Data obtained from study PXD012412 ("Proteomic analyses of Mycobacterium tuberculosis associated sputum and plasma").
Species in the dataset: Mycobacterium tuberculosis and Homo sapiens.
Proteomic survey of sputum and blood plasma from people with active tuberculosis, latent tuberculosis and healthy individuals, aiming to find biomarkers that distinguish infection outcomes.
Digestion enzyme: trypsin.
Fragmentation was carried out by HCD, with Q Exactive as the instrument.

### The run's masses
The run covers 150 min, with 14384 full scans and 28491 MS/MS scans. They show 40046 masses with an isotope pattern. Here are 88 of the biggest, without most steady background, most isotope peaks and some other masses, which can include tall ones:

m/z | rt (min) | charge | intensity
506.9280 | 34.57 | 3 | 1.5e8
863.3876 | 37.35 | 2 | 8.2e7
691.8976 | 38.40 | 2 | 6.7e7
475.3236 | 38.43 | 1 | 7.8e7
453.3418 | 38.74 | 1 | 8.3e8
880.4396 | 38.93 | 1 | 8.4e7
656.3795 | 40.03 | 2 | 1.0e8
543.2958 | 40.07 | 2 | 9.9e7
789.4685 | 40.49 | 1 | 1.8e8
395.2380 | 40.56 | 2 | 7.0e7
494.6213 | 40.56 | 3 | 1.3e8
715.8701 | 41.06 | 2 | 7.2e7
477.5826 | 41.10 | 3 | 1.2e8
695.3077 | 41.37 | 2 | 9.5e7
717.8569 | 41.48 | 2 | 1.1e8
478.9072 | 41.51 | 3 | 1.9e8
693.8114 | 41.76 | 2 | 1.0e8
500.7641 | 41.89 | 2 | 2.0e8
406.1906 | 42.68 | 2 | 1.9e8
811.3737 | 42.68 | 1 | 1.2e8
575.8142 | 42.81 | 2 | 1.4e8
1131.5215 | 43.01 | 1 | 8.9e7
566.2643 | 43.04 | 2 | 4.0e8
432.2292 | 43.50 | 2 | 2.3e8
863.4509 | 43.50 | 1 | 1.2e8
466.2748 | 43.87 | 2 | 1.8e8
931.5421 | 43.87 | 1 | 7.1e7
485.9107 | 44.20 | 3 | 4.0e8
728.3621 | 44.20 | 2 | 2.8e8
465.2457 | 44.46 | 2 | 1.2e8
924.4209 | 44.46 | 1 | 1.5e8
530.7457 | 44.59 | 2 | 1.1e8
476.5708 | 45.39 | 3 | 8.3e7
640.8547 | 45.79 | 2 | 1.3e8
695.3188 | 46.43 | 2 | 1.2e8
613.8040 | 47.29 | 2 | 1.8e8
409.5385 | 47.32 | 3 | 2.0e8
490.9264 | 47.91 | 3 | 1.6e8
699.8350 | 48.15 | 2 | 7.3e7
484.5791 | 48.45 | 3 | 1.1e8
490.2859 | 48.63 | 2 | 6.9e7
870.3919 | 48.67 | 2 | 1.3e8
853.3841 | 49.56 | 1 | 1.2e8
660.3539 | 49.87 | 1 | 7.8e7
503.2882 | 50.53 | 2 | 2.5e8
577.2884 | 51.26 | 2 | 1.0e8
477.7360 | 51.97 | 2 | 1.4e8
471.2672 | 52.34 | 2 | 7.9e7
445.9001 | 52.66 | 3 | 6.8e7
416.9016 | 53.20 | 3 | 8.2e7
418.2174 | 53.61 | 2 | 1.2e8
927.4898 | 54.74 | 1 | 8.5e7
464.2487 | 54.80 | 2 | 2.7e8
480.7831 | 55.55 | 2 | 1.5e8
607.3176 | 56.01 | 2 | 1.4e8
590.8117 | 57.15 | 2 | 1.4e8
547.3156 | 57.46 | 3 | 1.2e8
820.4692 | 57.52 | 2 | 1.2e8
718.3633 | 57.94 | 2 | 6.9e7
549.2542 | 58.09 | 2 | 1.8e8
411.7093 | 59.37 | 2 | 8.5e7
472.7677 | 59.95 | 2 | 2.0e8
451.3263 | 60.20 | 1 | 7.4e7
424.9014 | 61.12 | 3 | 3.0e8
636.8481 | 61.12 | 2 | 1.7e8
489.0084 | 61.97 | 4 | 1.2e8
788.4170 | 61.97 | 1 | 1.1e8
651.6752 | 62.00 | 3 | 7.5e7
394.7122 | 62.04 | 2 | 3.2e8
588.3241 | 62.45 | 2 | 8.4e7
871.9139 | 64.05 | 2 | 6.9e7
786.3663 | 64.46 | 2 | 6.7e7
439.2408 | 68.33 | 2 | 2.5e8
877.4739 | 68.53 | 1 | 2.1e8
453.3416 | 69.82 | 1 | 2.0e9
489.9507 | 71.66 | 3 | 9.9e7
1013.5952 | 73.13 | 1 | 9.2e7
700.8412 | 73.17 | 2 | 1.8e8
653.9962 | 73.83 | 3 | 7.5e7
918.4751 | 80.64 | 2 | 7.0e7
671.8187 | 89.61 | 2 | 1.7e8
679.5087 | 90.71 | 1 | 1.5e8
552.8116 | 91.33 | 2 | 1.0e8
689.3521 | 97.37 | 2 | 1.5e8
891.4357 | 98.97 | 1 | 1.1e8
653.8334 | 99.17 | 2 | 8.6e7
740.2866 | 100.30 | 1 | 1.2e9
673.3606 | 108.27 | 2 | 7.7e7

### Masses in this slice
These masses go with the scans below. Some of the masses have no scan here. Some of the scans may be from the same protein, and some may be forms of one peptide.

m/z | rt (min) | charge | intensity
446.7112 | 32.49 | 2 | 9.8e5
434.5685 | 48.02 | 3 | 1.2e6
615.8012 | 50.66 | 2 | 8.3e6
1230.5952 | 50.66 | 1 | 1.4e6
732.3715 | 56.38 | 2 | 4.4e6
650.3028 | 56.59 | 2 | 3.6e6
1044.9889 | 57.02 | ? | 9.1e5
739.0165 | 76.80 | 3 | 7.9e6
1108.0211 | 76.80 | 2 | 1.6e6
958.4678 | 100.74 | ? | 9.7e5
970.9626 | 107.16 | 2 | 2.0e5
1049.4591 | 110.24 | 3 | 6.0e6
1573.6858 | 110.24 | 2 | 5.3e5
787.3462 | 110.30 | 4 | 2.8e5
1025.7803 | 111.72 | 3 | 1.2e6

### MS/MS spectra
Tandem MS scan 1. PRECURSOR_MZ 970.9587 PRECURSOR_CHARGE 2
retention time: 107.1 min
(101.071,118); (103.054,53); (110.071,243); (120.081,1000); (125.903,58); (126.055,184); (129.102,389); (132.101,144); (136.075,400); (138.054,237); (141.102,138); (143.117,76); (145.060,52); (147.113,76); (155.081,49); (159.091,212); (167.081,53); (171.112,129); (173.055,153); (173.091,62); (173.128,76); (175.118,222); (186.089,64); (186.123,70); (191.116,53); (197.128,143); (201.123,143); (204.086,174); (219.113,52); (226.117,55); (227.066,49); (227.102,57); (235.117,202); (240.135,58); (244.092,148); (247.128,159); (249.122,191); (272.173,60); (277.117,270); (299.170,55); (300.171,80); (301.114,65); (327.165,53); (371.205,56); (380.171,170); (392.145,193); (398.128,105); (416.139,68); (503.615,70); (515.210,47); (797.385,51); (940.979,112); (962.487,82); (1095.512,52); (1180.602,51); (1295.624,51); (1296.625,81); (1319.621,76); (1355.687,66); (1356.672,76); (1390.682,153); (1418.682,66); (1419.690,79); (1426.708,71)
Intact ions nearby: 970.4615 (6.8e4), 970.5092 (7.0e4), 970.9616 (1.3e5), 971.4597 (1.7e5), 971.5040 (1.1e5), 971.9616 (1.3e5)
ID: DGAGDVAFIRESTVFEDL, 0.99
Source protein: Lactotransferrin (LTF, P02788)
What each peak is:
120.081  imm F
392.145  int(FED)
247.128  y2
173.055  b2
244.092  b3
132.101  y1
398.128  b5-H2O
1419.690  b14 isotope
1319.621  b13
1426.708  y12
416.139  b5
1418.682  b14
1355.687  y11
301.114  b4
186.089  int(GAG)
145.060  a2
1095.512  y9
515.210  b6

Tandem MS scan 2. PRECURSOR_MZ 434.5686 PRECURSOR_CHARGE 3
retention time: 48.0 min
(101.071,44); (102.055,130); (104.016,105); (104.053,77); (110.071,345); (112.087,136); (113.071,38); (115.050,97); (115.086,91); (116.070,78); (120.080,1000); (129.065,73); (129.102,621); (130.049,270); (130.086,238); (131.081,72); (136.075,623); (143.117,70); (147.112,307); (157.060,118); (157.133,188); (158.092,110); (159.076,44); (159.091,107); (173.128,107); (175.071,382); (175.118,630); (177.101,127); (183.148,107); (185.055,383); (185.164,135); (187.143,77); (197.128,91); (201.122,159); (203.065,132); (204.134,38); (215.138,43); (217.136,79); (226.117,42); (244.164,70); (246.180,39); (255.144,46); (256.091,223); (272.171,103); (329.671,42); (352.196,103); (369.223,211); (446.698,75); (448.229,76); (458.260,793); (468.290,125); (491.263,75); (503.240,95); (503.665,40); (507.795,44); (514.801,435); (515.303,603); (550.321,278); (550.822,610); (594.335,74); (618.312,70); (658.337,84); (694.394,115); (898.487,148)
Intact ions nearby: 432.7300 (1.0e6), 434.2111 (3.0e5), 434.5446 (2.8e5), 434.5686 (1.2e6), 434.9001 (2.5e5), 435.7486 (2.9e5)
ID: DSAIGFSRVPPR, 0.99
Source protein: Lactotransferrin (LTF, P02788)
What each peak is:
120.080  imm F
458.260  y8 2+
175.118  y1
514.801  y9 2+
185.055  b2-H2O
175.071  a2
550.321  y10 2+
256.091  b3-H2O
369.223  y3
898.487  y8-NH3
112.087  imm R-NH3
203.065  b2
468.290  y4
694.394  y6-NH3
158.092  y1-NH3
272.171  y2
352.196  y3-NH3
197.128  int(VP)
448.229  int(GFSR)
131.081  int(SA-CO)
255.144  y2-NH3
159.076  int(SA)

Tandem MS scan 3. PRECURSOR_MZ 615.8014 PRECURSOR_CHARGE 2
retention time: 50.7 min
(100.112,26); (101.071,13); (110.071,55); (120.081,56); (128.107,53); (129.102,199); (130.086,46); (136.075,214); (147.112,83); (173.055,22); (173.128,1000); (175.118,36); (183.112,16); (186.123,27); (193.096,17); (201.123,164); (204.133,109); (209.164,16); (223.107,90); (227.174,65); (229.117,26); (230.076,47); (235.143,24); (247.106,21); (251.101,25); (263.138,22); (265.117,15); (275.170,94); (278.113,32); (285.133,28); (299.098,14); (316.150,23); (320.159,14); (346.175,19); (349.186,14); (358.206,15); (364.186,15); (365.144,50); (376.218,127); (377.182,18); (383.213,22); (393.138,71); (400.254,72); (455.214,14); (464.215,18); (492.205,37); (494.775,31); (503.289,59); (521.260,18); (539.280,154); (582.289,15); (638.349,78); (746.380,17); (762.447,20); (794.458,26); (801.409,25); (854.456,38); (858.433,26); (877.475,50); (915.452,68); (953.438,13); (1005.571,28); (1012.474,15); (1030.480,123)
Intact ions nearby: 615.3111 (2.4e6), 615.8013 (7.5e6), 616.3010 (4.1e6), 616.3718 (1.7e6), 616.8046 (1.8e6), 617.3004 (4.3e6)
ID: SLDGGYVYTAGK, 0.99
Source protein: Lactotransferrin (LTF, P02788)
What each peak is:
173.128  a2
136.075  imm Y
129.102  y1-H2O
201.123  b2
539.280  y5
376.218  y4
1030.480  y10
204.133  y2
275.170  y3
147.112  y1
638.349  y6
393.138  int(DGGY)
915.452  y9
230.076  int(DGG)
130.086  y1-NH3
278.113  int(GGY)
186.123  y2-H2O
858.433  y8
229.117  int(LD)
801.409  y7
235.143  int(YV-CO)
316.150  b3
173.055  int(DG)
263.138  int(YV)
247.106  int(YT-H2O)
346.175  int(VYT-H2O)
377.182  int(GGYV)
183.112  b2-H2O
265.117  int(YT)
1012.474  y10-H2O
358.206  y4-H2O
364.186  int(VYT)
320.159  int(GYV)

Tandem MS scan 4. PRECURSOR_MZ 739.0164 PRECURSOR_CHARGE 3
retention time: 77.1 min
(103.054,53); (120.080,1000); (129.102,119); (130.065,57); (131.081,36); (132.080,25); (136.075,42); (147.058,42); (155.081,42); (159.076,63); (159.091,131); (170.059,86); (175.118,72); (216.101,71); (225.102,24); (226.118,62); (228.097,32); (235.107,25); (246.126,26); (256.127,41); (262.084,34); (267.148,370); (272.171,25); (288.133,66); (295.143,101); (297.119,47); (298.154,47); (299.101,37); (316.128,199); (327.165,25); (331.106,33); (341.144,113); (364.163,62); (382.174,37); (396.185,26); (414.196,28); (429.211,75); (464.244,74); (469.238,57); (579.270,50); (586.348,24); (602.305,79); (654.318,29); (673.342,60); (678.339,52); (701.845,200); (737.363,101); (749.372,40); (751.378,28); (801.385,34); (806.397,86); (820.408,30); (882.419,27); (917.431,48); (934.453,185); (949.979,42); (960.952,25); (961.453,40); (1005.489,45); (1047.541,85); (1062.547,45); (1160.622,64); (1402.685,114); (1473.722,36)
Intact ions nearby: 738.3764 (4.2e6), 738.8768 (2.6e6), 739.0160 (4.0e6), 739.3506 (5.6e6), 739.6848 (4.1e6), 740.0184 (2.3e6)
ID: FFSASC(pam)VPGADKGQFPNLCR, 0.35
Source protein: Lactotransferrin (LTF, P02788), if the peptide is right
What each peak is:
120.080  imm F
267.148  a2
701.845  y13 2+
934.453  y8
1402.685  y13
341.144  int(PGAD)
295.143  b2
602.305  y5
175.118  y1
159.076  int(SA)
364.163  b3-H2O
226.118  int(PGA)
469.238  int(PGADK)
917.431  y17 2+
1062.547  y9
155.081  int(PG)
961.453  y18 2+ isotope
749.372  y6
382.174  b3
131.081  int(SA-CO)
262.084  int(SC(pam))
751.378  y14 2+
960.952  y18 2+
235.107  int(FS)

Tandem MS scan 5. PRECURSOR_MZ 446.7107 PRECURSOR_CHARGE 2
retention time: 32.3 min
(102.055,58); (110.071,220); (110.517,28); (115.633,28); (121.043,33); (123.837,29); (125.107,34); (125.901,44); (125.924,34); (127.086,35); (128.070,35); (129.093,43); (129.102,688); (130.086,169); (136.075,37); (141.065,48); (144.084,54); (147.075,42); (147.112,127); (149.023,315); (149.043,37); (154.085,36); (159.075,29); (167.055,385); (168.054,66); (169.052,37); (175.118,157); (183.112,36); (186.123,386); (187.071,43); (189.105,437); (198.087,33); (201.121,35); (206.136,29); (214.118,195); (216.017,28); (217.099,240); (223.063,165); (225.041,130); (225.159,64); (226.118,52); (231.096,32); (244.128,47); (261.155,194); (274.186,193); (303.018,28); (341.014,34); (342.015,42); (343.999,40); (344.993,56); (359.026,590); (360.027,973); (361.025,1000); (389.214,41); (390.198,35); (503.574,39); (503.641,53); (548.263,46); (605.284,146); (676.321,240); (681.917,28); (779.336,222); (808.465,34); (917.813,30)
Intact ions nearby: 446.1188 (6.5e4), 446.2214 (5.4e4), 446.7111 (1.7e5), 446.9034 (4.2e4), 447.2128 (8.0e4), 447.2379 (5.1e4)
ID: LCAGTGENK, 0.99
Source protein: Lactotransferrin (LTF, P02788)
What each peak is:
129.102  y1-H2O
189.105  a2
217.099  b2
676.321  y7
779.336  y8
261.155  y2
130.086  y1-NH3
605.284  y6
147.112  y1
102.055  imm E
244.128  y2-NH3
548.263  y5
390.198  y3

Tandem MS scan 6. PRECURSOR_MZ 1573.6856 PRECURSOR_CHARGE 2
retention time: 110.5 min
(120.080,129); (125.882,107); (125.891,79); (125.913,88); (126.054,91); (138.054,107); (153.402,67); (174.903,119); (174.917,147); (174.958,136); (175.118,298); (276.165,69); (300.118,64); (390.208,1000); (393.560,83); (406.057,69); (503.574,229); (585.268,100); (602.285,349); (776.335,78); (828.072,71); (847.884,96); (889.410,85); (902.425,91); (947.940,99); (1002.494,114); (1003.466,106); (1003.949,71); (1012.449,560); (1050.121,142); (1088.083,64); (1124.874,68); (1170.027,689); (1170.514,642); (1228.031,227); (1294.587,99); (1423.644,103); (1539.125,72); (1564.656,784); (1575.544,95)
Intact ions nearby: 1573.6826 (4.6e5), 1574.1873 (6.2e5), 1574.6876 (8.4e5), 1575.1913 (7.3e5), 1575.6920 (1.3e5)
ID: ESTVFEDLSDEAERDEYELLC(pam)PDNTR, 0.90
Source protein: Lactotransferrin (LTF, P02788)
What each peak is:
390.208  y3
1564.656  precursor-H2O 2+
1170.027  y19 2+
1012.449  y16 2+
602.285  y5
175.118  y1
120.080  imm F
1002.494  y8
1423.644  y11
585.268  y5-NH3
947.940  y15 2+
1294.587  y10
847.884  y13 2+
889.410  y7
776.335  y6
1003.949  y16-NH3 2+
276.165  y2
300.118  b3-H2O

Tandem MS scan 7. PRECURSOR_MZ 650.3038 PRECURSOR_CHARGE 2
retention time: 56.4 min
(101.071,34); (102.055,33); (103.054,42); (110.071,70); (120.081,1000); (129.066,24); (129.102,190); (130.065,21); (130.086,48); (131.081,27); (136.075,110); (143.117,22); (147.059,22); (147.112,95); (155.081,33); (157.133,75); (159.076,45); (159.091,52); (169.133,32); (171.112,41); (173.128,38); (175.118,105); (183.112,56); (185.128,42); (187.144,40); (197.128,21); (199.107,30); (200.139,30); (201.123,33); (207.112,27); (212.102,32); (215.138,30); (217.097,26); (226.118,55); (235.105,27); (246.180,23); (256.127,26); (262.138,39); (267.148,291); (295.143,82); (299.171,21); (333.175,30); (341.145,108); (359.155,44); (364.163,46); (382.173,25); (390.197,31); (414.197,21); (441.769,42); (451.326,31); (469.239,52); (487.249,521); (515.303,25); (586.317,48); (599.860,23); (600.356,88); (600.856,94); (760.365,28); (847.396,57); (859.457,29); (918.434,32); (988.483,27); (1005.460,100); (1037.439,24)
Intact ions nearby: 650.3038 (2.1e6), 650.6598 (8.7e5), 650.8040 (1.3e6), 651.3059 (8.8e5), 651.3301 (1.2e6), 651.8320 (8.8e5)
ID: FFSASC(pam)VPGADK, 0.90
Source protein: Lactotransferrin (LTF, P02788)
What each peak is:
120.081  imm F
487.249  y5
267.148  a2
129.102  y1-H2O
341.145  int(PGAD)
1005.460  y10
147.112  y1
295.143  b2
847.396  y8
226.118  int(PGA)
469.239  y5-H2O
130.086  y1-NH3
586.317  y6
364.163  b3-H2O
159.076  int(SA)
262.138  y2
101.071  int(GA-CO)
155.081  int(PG)
918.434  y9
169.133  int(VP-CO)
390.197  y4
333.175  y3
760.365  y7
131.081  int(SA-CO)
235.105  int(FS)
207.112  int(FS-CO)
217.097  int(FS-H2O)
382.173  b3
129.066  int(GA)
197.128  int(VP)

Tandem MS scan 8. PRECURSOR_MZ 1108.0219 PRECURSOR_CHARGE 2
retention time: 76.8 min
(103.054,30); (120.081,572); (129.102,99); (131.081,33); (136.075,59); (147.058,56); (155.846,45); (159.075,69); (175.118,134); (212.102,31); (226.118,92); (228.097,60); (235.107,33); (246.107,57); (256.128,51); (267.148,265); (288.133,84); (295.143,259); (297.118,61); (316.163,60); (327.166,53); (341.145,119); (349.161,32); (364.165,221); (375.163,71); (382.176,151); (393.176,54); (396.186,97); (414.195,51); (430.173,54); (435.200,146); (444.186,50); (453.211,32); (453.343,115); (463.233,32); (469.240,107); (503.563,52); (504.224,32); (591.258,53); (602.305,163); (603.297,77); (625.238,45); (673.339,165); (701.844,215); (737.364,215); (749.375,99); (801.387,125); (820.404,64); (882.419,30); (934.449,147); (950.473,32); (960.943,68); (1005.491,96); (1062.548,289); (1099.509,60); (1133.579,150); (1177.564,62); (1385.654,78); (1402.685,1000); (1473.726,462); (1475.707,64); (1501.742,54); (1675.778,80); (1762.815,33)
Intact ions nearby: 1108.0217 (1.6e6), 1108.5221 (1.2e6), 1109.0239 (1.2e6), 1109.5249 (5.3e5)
Relative to scan 7, this peptide measures about 915.44 Da heavier. Recurring here: that scan's b2 and b3. Shifted by that mass: that scan's y1 to 1062.548 (y9 here), y2 to 1177.564 (y10 here), y5 to 1402.685 (y13 here), y6 to 1501.742 (y14 here), y7 to 1675.778 (y15 here).
ID: FFSASC(pam)VPGADKGQFPNLCR, 0.85
Source protein: Lactotransferrin (LTF, P02788)
What each peak is:
1402.685  y13
120.081  imm F
1062.548  y9
267.148  a2
295.143  b2
364.165  b3-H2O
701.844  y13 2+
602.305  y5
382.176  b3
934.449  y8
435.200  b4-H2O
175.118  y1
341.145  int(PGAD)
469.240  int(PGADK)
749.375  y6
226.118  int(PGA)
1675.778  y15
1385.654  y13-NH3
159.075  int(SA)
960.943  y18 2+
1177.564  y10
1099.509  precursor-NH3 2+
228.097  int(SAS-H2O)
246.107  int(SAS)
393.176  int(FSAS)
1501.742  y14
131.081  int(SA-CO)
235.107  int(FS)
1762.815  y16
453.211  b4
212.102  int(PN)

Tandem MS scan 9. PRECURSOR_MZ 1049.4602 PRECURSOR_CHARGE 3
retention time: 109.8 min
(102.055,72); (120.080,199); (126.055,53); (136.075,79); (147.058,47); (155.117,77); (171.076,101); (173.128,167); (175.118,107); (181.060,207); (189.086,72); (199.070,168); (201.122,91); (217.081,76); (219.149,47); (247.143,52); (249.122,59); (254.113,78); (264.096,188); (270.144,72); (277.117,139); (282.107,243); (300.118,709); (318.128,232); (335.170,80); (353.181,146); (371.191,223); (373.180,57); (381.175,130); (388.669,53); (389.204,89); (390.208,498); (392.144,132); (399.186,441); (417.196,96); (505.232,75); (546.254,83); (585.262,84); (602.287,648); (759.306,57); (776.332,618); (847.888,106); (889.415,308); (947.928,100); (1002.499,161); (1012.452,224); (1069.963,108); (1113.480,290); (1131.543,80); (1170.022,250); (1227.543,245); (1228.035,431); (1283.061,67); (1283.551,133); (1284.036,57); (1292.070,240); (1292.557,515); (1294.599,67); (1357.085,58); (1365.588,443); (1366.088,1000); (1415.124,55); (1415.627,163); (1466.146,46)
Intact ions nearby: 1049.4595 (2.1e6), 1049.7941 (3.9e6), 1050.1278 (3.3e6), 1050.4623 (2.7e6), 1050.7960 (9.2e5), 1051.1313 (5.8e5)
Same neutral mass as scan 6, at another charge. Recurring here: that scan's y6, y7, y8, y10, y13 2+, y15 2+, y16 2+ and y19 2+.
ID: ESTVFEDLSDEAERDEYELLC(pam)PDNTR, 0.90
Source protein: Lactotransferrin (LTF, P02788)
What each peak is:
1366.088  y22 2+ isotope
300.118  b3-H2O
602.287  y5
776.332  y6
390.208  y3
1365.588  y22 2+
399.186  b4-H2O
1228.035  y20 2+ isotope
889.415  y7
1113.480  y18 2+
1170.022  y19 2+
1227.543  y20 2+
318.128  b3
1012.452  y16 2+
120.080  imm F
199.070  b2-H2O
173.128  int(TV-CO)
1415.627  y23 2+ isotope
1002.499  y8
277.117  int(FE)
1283.551  y21-NH3 2+
392.144  int(FED)
1069.963  y17 2+
175.118  y1
847.888  y13 2+
947.928  y15 2+
417.196  b4
201.122  int(TV)
389.204  a4
585.262  y5-NH3
546.254  b5-H2O
1131.543  y9
136.075  imm Y
217.081  b2
505.232  y4
102.055  a1
189.086  a2
1294.599  y10
1283.061  y21-H2O 2+
249.122  int(FE-CO)
1357.085  y22-NH3 2+
759.306  y6-NH3
373.180  y3-NH3
1415.124  y23 2+
388.669  y6 2+
247.143  int(VF)
219.149  int(VF-CO)

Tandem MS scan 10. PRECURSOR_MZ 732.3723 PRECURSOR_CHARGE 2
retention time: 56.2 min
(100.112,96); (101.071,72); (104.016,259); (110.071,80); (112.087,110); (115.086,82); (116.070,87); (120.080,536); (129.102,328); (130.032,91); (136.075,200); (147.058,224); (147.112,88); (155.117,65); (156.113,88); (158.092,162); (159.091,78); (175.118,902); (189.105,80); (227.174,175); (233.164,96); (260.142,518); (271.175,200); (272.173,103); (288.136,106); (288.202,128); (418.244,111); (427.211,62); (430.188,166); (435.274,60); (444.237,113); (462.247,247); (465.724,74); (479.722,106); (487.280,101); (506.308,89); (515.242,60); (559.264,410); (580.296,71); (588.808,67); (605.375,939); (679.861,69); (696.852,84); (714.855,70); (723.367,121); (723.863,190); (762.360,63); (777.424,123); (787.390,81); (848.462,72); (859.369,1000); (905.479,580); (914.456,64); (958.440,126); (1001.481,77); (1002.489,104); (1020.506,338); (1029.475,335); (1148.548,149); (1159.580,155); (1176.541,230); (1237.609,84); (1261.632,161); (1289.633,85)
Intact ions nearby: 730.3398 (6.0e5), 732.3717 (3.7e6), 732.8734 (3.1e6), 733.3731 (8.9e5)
ID: C(pam)LRDGAGDVAFIR, 0.70
Source protein: Lactotransferrin (LTF, P02788), if the peptide is right
What each peak is:
859.369  b8
605.375  y5
175.118  y1
905.479  y9
120.080  imm F
260.142  a2
559.264  b4
1020.506  y10
1029.475  b10
1176.541  b11
147.058  a1
271.175  y2-NH3
723.863  precursor-NH3 2+
430.188  b8 2+
158.092  y1-NH3
1261.632  a12
1159.580  y11-NH3
1148.548  a11
288.202  y2
958.440  b9
777.424  y7
723.367  precursor-H2O 2+
444.237  b3
418.244  y3-NH3
112.087  imm R-NH3
288.136  b2
479.722  b9 2+
1002.489  y10-H2O
506.308  y4
1289.633  b12
1001.481  a10
848.462  y8
580.296  y11-NH3 2+
588.808  y11 2+
427.211  b3-NH3
515.242  b10 2+
435.274  y3

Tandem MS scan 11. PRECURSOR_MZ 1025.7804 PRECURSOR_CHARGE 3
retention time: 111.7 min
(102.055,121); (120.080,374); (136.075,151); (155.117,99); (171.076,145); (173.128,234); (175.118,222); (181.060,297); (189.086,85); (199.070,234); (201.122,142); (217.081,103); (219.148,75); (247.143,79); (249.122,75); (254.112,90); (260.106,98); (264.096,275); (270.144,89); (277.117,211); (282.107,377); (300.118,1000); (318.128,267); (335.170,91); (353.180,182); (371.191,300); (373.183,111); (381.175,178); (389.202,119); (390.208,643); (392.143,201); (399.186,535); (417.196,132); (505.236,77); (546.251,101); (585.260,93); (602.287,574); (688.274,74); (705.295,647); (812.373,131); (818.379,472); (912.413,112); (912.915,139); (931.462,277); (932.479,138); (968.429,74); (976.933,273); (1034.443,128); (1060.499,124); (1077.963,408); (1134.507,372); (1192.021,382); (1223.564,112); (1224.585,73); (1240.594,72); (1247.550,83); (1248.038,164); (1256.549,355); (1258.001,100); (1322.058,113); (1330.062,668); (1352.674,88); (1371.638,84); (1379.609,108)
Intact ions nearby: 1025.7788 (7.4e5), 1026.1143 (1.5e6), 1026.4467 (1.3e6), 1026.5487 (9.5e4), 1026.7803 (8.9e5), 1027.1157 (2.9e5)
Against scan 6, this peptide measures about 71.04 Da lighter. The peaks in common include scan 6's y1, y3 and y5. Shifted by that mass, divided by the ion's charge: that scan's y6 to 705.295, y7 to 818.379, y8 to 931.462, y10 to 1223.564, y13 2+ to 812.373.
ID: ESTVFEDLSDEAERDEYELLCPDNTR, 0.99
Source protein: Lactotransferrin (LTF, P02788)
What each peak is:
300.118  b3-H2O
1330.062  y22 2+
705.295  y6
390.208  y3
602.287  y5
399.186  b4-H2O
818.379  y7
1077.963  y18 2+
1192.021  y20 2+
120.080  imm F
1134.507  y19 2+
1256.549  y21 2+
931.462  y8
976.933  y16 2+
318.128  b3
199.070  b2-H2O
173.128  int(TV-CO)
175.118  y1
277.117  int(FE)
392.143  int(FED)
136.075  imm Y
201.122  int(TV)
912.915  y15 2+ isotope
417.196  b4
812.373  y13 2+
1034.443  y17 2+
1060.499  y9
102.055  a1
389.202  a4
1223.564  y10
912.413  y15 2+
373.183  y3-NH3
1379.609  y23 2+
217.081  b2
546.251  b5-H2O
585.260  y5-NH3
189.086  a2
247.143  int(VF)
505.236  y4
219.148  int(VF-CO)
249.122  int(FE-CO)
968.429  y16-NH3 2+
688.274  y6-NH3

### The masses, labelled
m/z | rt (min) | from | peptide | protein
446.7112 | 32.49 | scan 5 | LCAGTGENK | LTF
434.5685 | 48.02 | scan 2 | DSAIGFSRVPPR | LTF
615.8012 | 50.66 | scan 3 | SLDGGYVYTAGK | LTF
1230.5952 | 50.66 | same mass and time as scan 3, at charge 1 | SLDGGYVYTAGK | LTF
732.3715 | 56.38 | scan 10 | C(pam)LRDGAGDVAFIR (uncertain) | LTF, if the peptide is right
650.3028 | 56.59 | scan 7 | FFSASC(pam)VPGADK | LTF
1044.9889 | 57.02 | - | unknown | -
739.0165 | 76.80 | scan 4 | FFSASC(pam)VPGADKGQFPNLCR (only a guess) | LTF, if the peptide is right
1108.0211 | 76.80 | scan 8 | FFSASC(pam)VPGADKGQFPNLCR | LTF
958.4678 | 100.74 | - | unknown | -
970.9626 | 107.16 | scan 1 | DGAGDVAFIRESTVFEDL | LTF
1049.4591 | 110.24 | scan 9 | ESTVFEDLSDEAERDEYELLC(pam)PDNTR | LTF
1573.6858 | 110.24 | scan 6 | ESTVFEDLSDEAERDEYELLC(pam)PDNTR | LTF
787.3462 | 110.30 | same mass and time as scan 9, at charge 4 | ESTVFEDLSDEAERDEYELLC(pam)PDNTR | LTF
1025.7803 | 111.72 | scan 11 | ESTVFEDLSDEAERDEYELLCPDNTR | LTF

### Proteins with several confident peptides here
- Scans 1, 2, 3, 5, 6, 7, 8, 9 and 11: 7 peptides of Lactotransferrin (LTF, P02788). These scans cover residues 171-199, 220-255, 321-332 and 412-423 of its 710 residues. Scans 4 and 10 may belong here too.